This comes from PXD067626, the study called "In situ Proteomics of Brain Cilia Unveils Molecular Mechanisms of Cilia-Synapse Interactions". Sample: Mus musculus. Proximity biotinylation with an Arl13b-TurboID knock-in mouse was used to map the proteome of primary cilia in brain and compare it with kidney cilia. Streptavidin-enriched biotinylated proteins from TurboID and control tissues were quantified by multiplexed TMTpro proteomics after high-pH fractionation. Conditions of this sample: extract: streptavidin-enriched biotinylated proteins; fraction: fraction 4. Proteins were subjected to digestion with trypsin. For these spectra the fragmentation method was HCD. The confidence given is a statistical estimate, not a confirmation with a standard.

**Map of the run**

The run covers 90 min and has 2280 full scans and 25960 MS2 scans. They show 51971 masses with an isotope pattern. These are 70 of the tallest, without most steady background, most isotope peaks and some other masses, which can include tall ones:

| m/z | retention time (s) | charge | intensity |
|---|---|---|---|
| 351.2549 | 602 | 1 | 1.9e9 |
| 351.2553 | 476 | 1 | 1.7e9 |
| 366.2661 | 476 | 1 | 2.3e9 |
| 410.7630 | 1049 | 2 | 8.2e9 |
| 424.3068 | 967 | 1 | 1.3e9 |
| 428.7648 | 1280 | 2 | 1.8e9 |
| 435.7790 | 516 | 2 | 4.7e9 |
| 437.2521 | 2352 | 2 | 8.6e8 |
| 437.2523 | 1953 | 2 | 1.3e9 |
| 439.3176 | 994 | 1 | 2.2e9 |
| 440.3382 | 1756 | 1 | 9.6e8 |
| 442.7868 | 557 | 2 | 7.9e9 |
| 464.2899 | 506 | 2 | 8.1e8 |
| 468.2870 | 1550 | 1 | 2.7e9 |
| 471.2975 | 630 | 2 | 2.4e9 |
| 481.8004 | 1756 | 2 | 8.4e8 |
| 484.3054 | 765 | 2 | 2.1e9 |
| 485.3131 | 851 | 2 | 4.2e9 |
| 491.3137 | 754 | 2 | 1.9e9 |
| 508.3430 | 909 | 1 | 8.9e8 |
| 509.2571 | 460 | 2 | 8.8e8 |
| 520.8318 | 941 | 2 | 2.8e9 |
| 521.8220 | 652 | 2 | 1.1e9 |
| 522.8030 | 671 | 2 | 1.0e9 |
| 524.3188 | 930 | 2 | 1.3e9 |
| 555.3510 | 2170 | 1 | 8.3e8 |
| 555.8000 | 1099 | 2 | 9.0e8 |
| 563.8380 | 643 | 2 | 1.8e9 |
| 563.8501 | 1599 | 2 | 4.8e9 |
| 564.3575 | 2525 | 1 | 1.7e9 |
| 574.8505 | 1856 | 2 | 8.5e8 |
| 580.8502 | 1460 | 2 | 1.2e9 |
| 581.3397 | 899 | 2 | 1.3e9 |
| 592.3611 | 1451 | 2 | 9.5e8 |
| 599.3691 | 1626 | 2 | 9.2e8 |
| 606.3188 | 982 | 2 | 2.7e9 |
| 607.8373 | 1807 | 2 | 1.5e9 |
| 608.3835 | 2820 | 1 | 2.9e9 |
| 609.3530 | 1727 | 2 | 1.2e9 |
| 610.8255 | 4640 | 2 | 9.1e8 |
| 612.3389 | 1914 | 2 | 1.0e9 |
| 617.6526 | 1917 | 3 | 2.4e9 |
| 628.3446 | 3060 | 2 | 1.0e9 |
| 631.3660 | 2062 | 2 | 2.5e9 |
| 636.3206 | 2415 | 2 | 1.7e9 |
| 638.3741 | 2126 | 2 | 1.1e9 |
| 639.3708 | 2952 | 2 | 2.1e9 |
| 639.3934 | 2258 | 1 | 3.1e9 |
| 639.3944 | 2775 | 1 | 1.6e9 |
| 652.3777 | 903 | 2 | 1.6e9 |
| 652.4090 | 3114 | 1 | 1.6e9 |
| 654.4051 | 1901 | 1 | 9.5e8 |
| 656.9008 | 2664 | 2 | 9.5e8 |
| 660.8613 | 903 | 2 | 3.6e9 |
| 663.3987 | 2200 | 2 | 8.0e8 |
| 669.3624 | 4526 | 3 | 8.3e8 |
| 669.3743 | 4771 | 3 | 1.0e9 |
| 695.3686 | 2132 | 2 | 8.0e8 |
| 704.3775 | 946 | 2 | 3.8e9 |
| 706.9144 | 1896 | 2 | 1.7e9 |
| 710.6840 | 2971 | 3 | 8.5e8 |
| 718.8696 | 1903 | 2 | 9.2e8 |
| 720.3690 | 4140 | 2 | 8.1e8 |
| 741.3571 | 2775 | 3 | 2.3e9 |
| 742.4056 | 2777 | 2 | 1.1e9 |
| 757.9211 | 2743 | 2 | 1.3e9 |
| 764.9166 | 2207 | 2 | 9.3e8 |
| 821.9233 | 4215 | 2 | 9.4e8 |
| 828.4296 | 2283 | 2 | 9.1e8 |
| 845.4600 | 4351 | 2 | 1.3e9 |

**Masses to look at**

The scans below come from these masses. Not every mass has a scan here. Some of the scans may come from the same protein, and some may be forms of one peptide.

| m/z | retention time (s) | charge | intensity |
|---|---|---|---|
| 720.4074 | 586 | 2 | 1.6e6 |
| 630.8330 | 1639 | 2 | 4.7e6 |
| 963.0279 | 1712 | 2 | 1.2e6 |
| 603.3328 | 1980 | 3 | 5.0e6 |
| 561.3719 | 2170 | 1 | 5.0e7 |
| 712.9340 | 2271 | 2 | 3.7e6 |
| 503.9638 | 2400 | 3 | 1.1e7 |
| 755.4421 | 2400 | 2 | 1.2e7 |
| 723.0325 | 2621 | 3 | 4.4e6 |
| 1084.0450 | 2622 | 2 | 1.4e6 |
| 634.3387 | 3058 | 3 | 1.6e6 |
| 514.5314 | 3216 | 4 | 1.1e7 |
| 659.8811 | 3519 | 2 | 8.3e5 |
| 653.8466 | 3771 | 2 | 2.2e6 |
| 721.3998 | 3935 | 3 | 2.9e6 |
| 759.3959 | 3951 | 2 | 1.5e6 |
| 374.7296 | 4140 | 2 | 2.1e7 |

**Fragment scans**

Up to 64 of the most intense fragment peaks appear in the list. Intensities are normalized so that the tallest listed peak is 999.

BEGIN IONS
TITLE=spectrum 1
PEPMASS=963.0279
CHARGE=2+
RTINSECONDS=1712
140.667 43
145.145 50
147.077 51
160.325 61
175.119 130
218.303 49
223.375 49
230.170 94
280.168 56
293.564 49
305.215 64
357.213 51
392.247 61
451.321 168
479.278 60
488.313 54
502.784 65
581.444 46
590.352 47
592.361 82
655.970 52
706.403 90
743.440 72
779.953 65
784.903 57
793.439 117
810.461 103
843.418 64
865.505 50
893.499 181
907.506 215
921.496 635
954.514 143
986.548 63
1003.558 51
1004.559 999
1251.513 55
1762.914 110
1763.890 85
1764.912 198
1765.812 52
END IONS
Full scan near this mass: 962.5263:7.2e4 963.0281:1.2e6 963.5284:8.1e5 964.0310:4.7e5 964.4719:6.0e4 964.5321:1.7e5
Fragment ions: 451.321 (y1); 907.506 (y5); 1004.559 (y6); 502.784 (y6²⁺); 392.247 (b1); 479.278 (b2); 592.361 (b3); 706.403 (b4); 793.439 (b5); 921.496 (b6); 986.548 (y6-H2O); 893.499 (a6); 954.514 (precursor-NH3²⁺); 305.215 (whole tag)
Best candidate: (tmtpro)-SSLNSQPPTEEK(tmtpro)
Reliability: firm, 98%
Source protein: E3 ubiquitin-protein ligase MYCBP2 (Mycbp2, Q7TPH6)

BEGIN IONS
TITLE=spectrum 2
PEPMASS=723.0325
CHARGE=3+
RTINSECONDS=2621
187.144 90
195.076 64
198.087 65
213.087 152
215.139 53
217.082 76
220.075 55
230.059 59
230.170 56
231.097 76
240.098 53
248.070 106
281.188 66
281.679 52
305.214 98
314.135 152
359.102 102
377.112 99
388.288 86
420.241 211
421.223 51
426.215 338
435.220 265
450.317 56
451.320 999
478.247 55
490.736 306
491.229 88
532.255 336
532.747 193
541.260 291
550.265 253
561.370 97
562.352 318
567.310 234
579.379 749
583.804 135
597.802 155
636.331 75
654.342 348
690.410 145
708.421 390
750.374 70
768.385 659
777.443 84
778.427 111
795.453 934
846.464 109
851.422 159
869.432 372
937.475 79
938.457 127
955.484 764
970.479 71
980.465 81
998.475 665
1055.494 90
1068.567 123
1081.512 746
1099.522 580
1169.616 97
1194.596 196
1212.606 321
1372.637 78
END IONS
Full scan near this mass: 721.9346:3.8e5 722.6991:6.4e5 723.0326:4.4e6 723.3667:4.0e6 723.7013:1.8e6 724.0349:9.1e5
Fragment ions: 451.320 (y1); 579.379 (y2); 708.421 (y3); 795.453 (y4); 955.484 (y5); 478.247 (y5²⁺); 1068.567 (y6); 1169.616 (y7); 420.241 (b1); 567.310 (b2); 654.342 (b3); 768.385 (b4); 869.432 (b5); 998.475 (b6); 1099.522 (b7); 1212.606 (b8); 1372.637 (b9); 561.370 (y2-H2O); 562.352 (y2-NH3); 281.679 (y2-NH3²⁺); 690.410 (y3-H2O); 777.443 (y4-H2O); 778.427 (y4-NH3); 937.475 (y5-H2O); 938.457 (y5-NH3); 636.331 (b3-H2O); 750.374 (b4-H2O); 851.422 (b5-H2O); 980.465 (b6-H2O); 1081.512 (b7-H2O); 1194.596 (b8-H2O); 970.479 (a6); 187.144 (internal TL-CO); 213.087 (internal TE-H2O); 215.139 (internal TL); 217.082 (internal SE); 220.075 (internal C(cam)S-CO); 230.059 (internal C(cam)S-H2O); 231.097 (internal TE); 248.070 (internal C(cam)S); 359.102 (internal C(cam)SE-H2O); 377.112 (internal C(cam)SE); 305.214 (whole tag)
Best candidate: (tmtpro)-DFSNTETLC(cam)SEQK(tmtpro)
Reliability: firm, 99%
Source protein: Ubiquitin carboxyl-terminal hydrolase 46 (Usp46, P62069)

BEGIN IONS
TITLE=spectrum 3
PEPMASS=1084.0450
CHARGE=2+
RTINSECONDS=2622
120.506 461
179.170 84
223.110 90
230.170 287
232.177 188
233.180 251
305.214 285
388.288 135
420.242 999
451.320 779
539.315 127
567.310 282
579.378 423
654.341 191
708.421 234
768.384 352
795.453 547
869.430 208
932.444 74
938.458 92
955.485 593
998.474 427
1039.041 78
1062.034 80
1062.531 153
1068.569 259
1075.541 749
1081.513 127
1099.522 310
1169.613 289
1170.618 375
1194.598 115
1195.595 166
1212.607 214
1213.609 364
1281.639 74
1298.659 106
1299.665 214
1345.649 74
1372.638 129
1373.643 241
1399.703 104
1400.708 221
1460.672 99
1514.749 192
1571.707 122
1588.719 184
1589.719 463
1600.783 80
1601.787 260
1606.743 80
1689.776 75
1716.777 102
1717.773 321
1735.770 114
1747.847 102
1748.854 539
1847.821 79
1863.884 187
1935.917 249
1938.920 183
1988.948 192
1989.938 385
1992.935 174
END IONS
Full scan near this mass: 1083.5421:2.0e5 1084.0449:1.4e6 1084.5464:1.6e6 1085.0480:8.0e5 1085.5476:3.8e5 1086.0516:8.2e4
Same neutral mass as scan 2, at another charge and at about the same time. The peaks in common include scan 2's b9, y1, y2, y3, y4, y5, y6 and y7.
Fragment ions: 451.320 (y1); 579.378 (y2); 708.421 (y3); 795.453 (y4); 955.485 (y5); 1068.569 (y6); 1169.613 (y7); 1298.659 (y8); 1399.703 (y9); 1600.783 (y11); 1747.847 (y12); 420.242 (b1); 567.310 (b2); 654.341 (b3); 768.384 (b4); 869.430 (b5); 998.474 (b6); 1099.522 (b7); 1212.607 (b8); 1372.638 (b9); 1588.719 (b11); 1716.777 (b12); 938.458 (y5-NH3); 1281.639 (y8-NH3); 1081.513 (b7-H2O); 1194.598 (b8-H2O); 539.315 (a2); 1075.541 (precursor-NH3²⁺); 305.214 (whole tag); 1170.618 (y7+i); 1195.595 (b8-H2O+i)
Best candidate: (tmtpro)-DFSNTETLC(cam)SEQK(tmtpro)
Reliability: firm, 99%
Source protein: Ubiquitin carboxyl-terminal hydrolase 46 (Usp46, P62069)

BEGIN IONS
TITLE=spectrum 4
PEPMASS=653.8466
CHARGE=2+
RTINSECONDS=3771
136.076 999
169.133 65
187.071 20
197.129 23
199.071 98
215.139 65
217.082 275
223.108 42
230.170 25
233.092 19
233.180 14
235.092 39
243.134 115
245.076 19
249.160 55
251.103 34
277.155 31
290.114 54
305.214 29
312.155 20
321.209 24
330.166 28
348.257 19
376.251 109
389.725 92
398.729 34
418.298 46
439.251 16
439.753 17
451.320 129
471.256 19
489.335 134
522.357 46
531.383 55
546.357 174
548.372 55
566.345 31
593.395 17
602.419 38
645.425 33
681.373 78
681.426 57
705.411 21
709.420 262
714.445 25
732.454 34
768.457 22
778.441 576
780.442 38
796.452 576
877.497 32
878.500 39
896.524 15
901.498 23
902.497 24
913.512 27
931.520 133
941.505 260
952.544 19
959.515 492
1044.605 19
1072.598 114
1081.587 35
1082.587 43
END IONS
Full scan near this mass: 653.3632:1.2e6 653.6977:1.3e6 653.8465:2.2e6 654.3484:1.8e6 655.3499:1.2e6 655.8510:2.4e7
Fragment ions: 235.092 (y2); 376.251 (b1); 489.335 (b2); 546.357 (b3); 709.420 (b4); 796.452 (b5); 959.515 (b6); 1072.598 (b7); 217.082 (y2-H2O); 330.166 (y3-H2O); 778.441 (b5-H2O); 941.505 (b6-H2O); 348.257 (a1); 681.426 (a4); 768.457 (a5); 931.520 (a6); 1044.605 (a7); 215.139 (internal LE-CO); 223.108 (internal YS-CO); 233.092 (internal YS-H2O); 243.134 (internal LE); 249.160 (internal YL-CO); 251.103 (internal YS); 277.155 (internal YL); 136.076 (immonium Y); 305.214 (whole tag)
Best candidate: (tmtpro)-ALGYSYLES
Reliability: firm, 99%
Source protein: Ubiquitin thioesterase OTUB2 (Otub2, Q9CQX0)

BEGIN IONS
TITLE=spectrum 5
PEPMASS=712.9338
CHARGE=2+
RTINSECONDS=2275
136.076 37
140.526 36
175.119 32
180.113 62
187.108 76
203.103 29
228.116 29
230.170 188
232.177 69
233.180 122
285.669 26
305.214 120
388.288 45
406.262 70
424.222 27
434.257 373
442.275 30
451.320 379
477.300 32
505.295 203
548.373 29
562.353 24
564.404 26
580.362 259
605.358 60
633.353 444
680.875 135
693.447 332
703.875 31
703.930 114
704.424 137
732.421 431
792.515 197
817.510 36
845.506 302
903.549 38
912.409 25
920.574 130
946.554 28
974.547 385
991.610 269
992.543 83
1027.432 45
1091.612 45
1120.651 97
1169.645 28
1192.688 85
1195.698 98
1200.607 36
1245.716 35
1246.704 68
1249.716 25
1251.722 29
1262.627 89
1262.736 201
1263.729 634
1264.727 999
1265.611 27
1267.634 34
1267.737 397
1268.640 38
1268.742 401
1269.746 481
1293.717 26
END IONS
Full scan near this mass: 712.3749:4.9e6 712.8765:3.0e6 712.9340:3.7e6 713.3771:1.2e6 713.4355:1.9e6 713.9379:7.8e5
Fragment ions: 451.320 (y1); 580.362 (y2); 693.447 (y3); 792.515 (y4); 920.574 (y5); 991.610 (y6); 434.257 (b1); 505.295 (b2); 633.353 (b3); 732.421 (b4); 845.506 (b5); 974.547 (b6); 562.353 (y2-H2O); 903.549 (y5-NH3); 406.262 (a1); 477.300 (a2); 605.358 (a3); 817.510 (a5); 946.554 (a6); 703.930 (precursor-H2O²⁺); 704.424 (precursor-NH3²⁺); 305.214 (whole tag)
Best candidate: (tmtpro)-EAQVLEK(tmtpro)
Reliability: firm, 99%
Source protein: Rhotekin (Rtkn, Q8C6B2)

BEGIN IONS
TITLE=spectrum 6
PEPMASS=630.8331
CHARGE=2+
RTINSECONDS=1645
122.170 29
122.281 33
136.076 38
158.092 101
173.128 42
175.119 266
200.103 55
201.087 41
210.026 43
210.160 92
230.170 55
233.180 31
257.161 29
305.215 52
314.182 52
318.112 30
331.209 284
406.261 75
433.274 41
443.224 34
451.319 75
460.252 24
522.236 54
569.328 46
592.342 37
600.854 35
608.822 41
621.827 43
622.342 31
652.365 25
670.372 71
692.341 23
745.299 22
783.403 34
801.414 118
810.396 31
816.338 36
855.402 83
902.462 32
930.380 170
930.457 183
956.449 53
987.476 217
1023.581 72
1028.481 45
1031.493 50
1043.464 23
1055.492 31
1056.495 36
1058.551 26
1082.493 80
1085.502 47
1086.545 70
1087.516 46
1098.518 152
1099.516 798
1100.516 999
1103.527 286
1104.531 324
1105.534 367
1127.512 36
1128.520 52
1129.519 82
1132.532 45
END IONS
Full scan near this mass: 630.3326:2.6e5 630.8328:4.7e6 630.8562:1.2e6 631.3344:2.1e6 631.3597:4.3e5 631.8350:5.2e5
Fragment ions: 175.119 (y1); 331.209 (y3); 460.252 (y4); 692.341 (y6); 855.402 (y7); 406.261 (b1); 569.328 (b2); 670.372 (b3); 801.414 (b4); 930.457 (b5); 987.476 (b6); 1086.545 (b7); 158.092 (y1-NH3); 257.161 (y2-NH3); 314.182 (y3-NH3); 443.224 (y4-NH3); 652.365 (b3-H2O); 783.403 (b4-H2O); 902.462 (a5); 1058.551 (a7); 621.827 (precursor-H2O²⁺); 318.112 (internal MEG); 136.076 (immonium Y); 305.215 (whole tag)
Best candidate: (tmtpro)-TYTMEGVR
Reliability: firm, 99%
Source protein: Kinesin-like protein KIF3B (Kif3b, Q61771)

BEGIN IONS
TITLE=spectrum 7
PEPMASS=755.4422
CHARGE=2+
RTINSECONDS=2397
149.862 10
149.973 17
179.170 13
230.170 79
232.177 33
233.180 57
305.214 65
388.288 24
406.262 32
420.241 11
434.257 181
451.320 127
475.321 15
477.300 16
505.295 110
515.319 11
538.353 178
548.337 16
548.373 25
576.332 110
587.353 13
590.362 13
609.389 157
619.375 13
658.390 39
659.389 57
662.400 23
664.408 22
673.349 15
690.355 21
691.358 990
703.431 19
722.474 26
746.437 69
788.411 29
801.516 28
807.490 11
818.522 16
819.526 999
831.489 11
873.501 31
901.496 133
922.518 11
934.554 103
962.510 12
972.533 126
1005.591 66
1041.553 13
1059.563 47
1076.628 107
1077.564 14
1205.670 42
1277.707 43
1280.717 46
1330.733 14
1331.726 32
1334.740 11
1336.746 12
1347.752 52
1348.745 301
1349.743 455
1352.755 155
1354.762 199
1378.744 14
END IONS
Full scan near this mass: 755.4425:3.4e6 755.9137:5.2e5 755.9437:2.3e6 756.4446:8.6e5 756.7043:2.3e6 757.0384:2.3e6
Fragment ions: 451.320 (y1); 538.353 (y2); 609.389 (y3); 722.474 (y4); 819.526 (y5); 934.554 (y6); 1005.591 (y7); 1076.628 (y8); 434.257 (b1); 505.295 (b2); 576.332 (b3); 691.358 (b4); 788.411 (b5); 901.496 (b6); 972.533 (b7); 1059.563 (b8); 801.516 (y5-H2O); 673.349 (b4-H2O); 1041.553 (b8-H2O); 406.262 (a1); 477.300 (a2); 548.337 (a3); 873.501 (a6); 746.437 (precursor-H2O²⁺); 305.214 (whole tag)
Best candidate: (tmtpro)-EAADPLASK(tmtpro)
Reliability: firm, 99%
Source protein: Coatomer subunit beta (Copb1, Q9JIF7)

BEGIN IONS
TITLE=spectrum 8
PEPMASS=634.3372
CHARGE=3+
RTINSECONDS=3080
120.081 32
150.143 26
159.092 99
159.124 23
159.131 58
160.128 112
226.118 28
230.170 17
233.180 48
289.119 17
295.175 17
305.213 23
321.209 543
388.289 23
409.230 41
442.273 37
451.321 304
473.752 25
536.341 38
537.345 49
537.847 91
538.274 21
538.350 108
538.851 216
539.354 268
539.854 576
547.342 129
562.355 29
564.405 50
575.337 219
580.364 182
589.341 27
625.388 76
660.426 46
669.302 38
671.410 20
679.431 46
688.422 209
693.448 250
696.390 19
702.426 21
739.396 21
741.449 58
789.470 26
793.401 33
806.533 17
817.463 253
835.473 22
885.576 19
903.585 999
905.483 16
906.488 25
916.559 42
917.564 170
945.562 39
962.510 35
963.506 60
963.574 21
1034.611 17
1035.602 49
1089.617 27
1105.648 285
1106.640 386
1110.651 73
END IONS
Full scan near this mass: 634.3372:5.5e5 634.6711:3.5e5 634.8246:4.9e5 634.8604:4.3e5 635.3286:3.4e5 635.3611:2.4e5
Fragment ions: 451.321 (y1); 564.405 (y2); 679.431 (y3); 442.273 (b1); 589.341 (b2); 295.175 (b2²⁺); 702.426 (b3); 409.230 (b4²⁺); 473.752 (b5²⁺); 538.274 (b6²⁺); 669.302 (b8²⁺); 120.081 (immonium F); 305.213 (whole tag)
Best candidate: (tmtpro)-HFIDEEM(ox)DIK(tmtpro)
Reliability: good, 90%
Source protein: Ubiquitin thioesterase OTUB2 (Otub2, Q9CQX0)

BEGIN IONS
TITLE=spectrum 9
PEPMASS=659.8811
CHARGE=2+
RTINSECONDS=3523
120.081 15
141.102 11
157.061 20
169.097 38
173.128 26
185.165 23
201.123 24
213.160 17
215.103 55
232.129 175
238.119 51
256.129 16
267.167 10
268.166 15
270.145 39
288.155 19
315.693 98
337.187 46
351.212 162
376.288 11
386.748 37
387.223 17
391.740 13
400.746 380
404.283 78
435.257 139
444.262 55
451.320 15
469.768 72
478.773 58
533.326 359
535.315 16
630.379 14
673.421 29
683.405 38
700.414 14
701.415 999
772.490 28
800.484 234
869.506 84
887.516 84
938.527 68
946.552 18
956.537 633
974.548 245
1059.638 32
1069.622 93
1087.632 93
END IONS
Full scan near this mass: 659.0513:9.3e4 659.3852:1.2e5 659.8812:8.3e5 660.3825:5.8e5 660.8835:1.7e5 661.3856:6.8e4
Fragment ions: 232.129 (y2); 404.283 (b1); 533.326 (b2); 630.379 (b3); 701.415 (b4); 800.484 (b5); 887.516 (b6); 974.548 (b7); 1087.632 (b8); 215.103 (y2-NH3); 683.405 (b4-H2O); 869.506 (b6-H2O); 956.537 (b7-H2O); 1069.622 (b8-H2O); 376.288 (a1); 673.421 (a4); 772.490 (a5); 946.552 (a7); 1059.638 (a8); 141.102 (internal PA-CO); 169.097 (internal PA); 173.128 (internal SI-CO); 185.165 (internal IV-CO); 201.123 (internal SI); 213.160 (internal IV); 268.166 (internal PAV); 270.145 (internal SSI-H2O); 288.155 (internal SSI); 387.223 (internal VSSI)
Best candidate: (tmtpro)-VEPAVSSIVN
Reliability: firm, 99%
Source protein: Ribosome-binding protein 1 (Rrbp1, Q99PL5)

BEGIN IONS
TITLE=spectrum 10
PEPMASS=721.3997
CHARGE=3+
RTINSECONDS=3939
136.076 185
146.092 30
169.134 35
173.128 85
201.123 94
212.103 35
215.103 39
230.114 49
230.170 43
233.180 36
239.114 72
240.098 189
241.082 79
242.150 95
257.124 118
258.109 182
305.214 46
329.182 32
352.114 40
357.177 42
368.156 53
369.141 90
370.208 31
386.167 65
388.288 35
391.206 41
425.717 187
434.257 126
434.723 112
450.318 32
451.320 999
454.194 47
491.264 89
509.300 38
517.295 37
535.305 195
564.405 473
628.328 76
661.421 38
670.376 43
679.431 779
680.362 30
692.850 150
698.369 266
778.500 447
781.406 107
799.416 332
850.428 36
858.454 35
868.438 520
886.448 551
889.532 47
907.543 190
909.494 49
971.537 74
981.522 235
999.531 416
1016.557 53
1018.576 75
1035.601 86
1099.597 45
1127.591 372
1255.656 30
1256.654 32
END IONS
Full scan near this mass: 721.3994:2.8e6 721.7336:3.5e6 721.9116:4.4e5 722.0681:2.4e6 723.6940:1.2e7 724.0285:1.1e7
Fragment ions: 451.320 (y1); 564.405 (y2); 679.431 (y3); 778.500 (y4); 907.543 (y5); 1035.601 (y6); 434.257 (b1); 535.305 (b2); 698.369 (b3); 799.416 (b4); 886.448 (b5); 999.531 (b6); 1127.591 (b7); 1255.656 (b8); 661.421 (y3-H2O); 889.532 (y5-H2O); 1018.576 (y6-NH3); 509.300 (y6-H2O²⁺); 517.295 (b2-H2O); 680.362 (b3-H2O); 781.406 (b4-H2O); 868.438 (b5-H2O); 981.522 (b6-H2O); 670.376 (a3); 858.454 (a5); 971.537 (a6); 1099.597 (a7); 173.128 (internal SL-CO); 201.123 (internal SL); 215.103 (internal VD); 230.114 (internal QE-CO); 240.098 (internal QE-H2O); 242.150 (internal LQ); 257.124 (internal QQ); 258.109 (internal QE); 329.182 (internal SLQ); 357.177 (internal QEV); 368.156 (internal QQE-H2O); 370.208 (internal LQQ); 386.167 (internal QQE); 136.076 (immonium Y); 305.214 (whole tag); 1256.654 (b8+i)
Best candidate: (tmtpro)-ETYTSLQQEVDIK(tmtpro)
Reliability: firm, 99%
Source protein: Kinesin-like protein KIF3B (Kif3b, Q61771)

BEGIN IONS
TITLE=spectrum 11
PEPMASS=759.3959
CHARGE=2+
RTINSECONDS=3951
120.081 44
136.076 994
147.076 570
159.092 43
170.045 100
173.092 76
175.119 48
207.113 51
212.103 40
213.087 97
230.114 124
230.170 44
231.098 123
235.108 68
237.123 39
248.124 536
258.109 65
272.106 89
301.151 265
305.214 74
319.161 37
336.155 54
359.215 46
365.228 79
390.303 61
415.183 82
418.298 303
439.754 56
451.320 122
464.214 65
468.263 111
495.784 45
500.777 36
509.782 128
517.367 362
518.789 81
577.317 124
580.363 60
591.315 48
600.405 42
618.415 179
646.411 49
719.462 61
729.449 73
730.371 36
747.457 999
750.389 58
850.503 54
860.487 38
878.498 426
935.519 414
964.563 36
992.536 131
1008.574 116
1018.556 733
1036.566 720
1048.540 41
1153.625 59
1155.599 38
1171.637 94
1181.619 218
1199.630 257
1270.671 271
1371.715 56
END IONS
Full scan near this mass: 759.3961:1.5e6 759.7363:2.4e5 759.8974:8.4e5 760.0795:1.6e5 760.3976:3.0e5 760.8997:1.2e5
Fragment ions: 147.076 (y1); 248.124 (y2); 319.161 (y3); 418.298 (b1); 517.367 (b2); 618.415 (b3); 747.457 (b4); 878.498 (b5); 935.519 (b6); 1036.566 (b7); 1199.630 (b8); 1270.671 (b9); 1371.715 (b10); 230.114 (y2-H2O); 231.098 (y2-NH3); 301.151 (y3-H2O); 464.214 (y4-H2O); 600.405 (b3-H2O); 729.449 (b4-H2O); 860.487 (b5-H2O); 1018.556 (b7-H2O); 1181.619 (b8-H2O); 390.303 (a1); 719.462 (a4); 850.503 (a5); 1008.574 (a7); 1171.637 (a8); 750.389 (precursor-H2O²⁺); 173.092 (internal AT); 207.113 (internal YA-CO); 235.108 (internal YA); 336.155 (internal TYA); 136.076 (immonium Y); 305.214 (whole tag)
Best candidate: (tmtpro)-LVTEMGTYATQ
Reliability: firm, 99%
Source protein: Coatomer subunit beta (Copb1, Q9JIF7)

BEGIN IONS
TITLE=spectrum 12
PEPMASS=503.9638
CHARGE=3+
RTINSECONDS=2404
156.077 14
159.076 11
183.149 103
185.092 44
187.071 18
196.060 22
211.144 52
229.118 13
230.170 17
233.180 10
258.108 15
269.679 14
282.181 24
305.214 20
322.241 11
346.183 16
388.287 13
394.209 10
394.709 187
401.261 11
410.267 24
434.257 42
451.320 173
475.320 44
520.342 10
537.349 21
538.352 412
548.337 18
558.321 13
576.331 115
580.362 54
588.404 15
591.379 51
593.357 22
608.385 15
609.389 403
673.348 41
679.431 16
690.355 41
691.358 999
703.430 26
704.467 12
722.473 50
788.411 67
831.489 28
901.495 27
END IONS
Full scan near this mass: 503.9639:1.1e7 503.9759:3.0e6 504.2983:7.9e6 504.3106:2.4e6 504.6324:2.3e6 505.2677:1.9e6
Same neutral mass as scan 7, at another charge and at about the same time. Recurring here: that scan's b3, b4, b5, b6, y1, y2, y3 and y4.
Fragment ions: 451.320 (y1); 538.352 (y2); 269.679 (y2²⁺); 609.389 (y3); 722.473 (y4); 410.267 (y5²⁺); 434.257 (b1); 576.331 (b3); 691.358 (b4); 788.411 (b5); 901.495 (b6); 520.342 (y2-H2O); 591.379 (y3-H2O); 704.467 (y4-H2O); 401.261 (y5-H2O²⁺); 558.321 (b3-H2O); 673.348 (b4-H2O); 548.337 (a3); 159.076 (internal AS); 183.149 (internal PL-CO); 187.071 (internal AD); 211.144 (internal PL); 258.108 (internal AAD); 282.181 (internal PLA); 305.214 (whole tag)
Best candidate: (tmtpro)-EAADPLASK(tmtpro)
Reliability: firm, 99%
Source protein: Coatomer subunit beta (Copb1, Q9JIF7)

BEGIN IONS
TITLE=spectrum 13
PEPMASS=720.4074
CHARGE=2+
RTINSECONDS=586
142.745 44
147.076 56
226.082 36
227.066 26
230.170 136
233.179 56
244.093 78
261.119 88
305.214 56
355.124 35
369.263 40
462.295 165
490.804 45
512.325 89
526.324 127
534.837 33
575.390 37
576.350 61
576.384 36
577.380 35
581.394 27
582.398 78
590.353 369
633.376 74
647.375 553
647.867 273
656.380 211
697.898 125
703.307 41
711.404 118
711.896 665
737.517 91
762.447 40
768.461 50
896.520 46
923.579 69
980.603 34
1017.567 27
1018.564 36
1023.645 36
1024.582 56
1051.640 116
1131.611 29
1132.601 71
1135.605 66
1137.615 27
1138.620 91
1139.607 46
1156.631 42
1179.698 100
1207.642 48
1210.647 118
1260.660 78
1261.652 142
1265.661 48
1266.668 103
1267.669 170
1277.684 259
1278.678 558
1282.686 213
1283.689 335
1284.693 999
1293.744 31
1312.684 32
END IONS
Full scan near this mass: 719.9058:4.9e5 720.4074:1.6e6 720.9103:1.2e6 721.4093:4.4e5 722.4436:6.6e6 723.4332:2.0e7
Fragment ions: 147.076 (y1); 261.119 (y2); 703.307 (y7); 737.517 (b1); 923.579 (b3); 980.603 (b4); 490.804 (b4²⁺); 1051.640 (b5); 526.324 (b5²⁺); 1179.698 (b6); 590.353 (b6²⁺); 1293.744 (b7); 647.375 (b7²⁺); 244.093 (y2-NH3); 1023.645 (a5); 711.404 (precursor-H2O²⁺); 711.896 (precursor-NH3²⁺); 305.214 (whole tag)
Best candidate: (tmtpro)-K(tmtpro)GEGAQNQ
Reliability: firm, 99%
Source protein: Ribosome-binding protein 1 (Rrbp1, Q99PL5)

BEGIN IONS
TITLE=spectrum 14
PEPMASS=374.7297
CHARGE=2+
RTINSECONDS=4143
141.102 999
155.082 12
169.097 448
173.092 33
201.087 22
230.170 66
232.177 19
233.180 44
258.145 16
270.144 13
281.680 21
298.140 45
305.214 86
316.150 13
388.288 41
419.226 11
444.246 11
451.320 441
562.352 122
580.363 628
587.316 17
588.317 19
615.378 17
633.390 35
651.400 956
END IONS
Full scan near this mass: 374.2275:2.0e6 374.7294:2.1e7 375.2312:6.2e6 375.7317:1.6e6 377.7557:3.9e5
Fragment ions: nothing assigned
Best candidate: none found

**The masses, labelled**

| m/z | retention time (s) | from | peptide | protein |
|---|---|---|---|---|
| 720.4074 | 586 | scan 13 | (tmtpro)-K(tmtpro)GEGAQNQ | Rrbp1 |
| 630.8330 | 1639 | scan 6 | (tmtpro)-TYTMEGVR | Kif3b |
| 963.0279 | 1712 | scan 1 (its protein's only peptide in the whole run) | (tmtpro)-SSLNSQPPTEEK(tmtpro) | Mycbp2 (rests on one peptide) |
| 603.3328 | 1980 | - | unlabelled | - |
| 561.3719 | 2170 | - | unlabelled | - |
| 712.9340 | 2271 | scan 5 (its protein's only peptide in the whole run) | (tmtpro)-EAQVLEK(tmtpro) | Rtkn (rests on one peptide) |
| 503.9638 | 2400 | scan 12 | (tmtpro)-EAADPLASK(tmtpro) | Copb1 |
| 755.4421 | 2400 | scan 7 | (tmtpro)-EAADPLASK(tmtpro) | Copb1 |
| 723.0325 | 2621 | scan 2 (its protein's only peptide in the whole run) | (tmtpro)-DFSNTETLC(cam)SEQK(tmtpro) | Usp46 (rests on one peptide) |
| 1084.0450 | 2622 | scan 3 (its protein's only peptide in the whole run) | (tmtpro)-DFSNTETLC(cam)SEQK(tmtpro) | Usp46 (rests on one peptide) |
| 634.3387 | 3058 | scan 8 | (tmtpro)-HFIDEEM(ox)DIK(tmtpro) | Otub2 |
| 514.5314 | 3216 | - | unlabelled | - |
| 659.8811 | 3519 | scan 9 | (tmtpro)-VEPAVSSIVN | Rrbp1 |
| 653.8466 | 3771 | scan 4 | (tmtpro)-ALGYSYLES | Otub2 |
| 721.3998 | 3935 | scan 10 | (tmtpro)-ETYTSLQQEVDIK(tmtpro) | Kif3b |
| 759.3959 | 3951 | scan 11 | (tmtpro)-LVTEMGTYATQ | Copb1 |
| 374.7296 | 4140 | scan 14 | unlabelled | - |

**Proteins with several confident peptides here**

- Scans 4 and 8: 2 peptides of Ubiquitin thioesterase OTUB2 (Otub2, Q9CQX0). These scans cover residues 55-63 and 152-161 of its 234 residues.
- Scans 6 and 10: 2 peptides of Kinesin-like protein KIF3B (Kif3b, Q61771). These scans cover residues 103-110 and 525-537 of its 747 residues.
- Scans 7, 11 and 12: 2 peptides of Coatomer subunit beta (Copb1, Q9JIF7). These scans cover residues 514-524 and 704-712 of its 953 residues.
- Scans 9 and 13: 2 peptides of Ribosome-binding protein 1 (Rrbp1, Q99PL5). These scans cover residues 149-158 and 210-217 of its 1605 residues.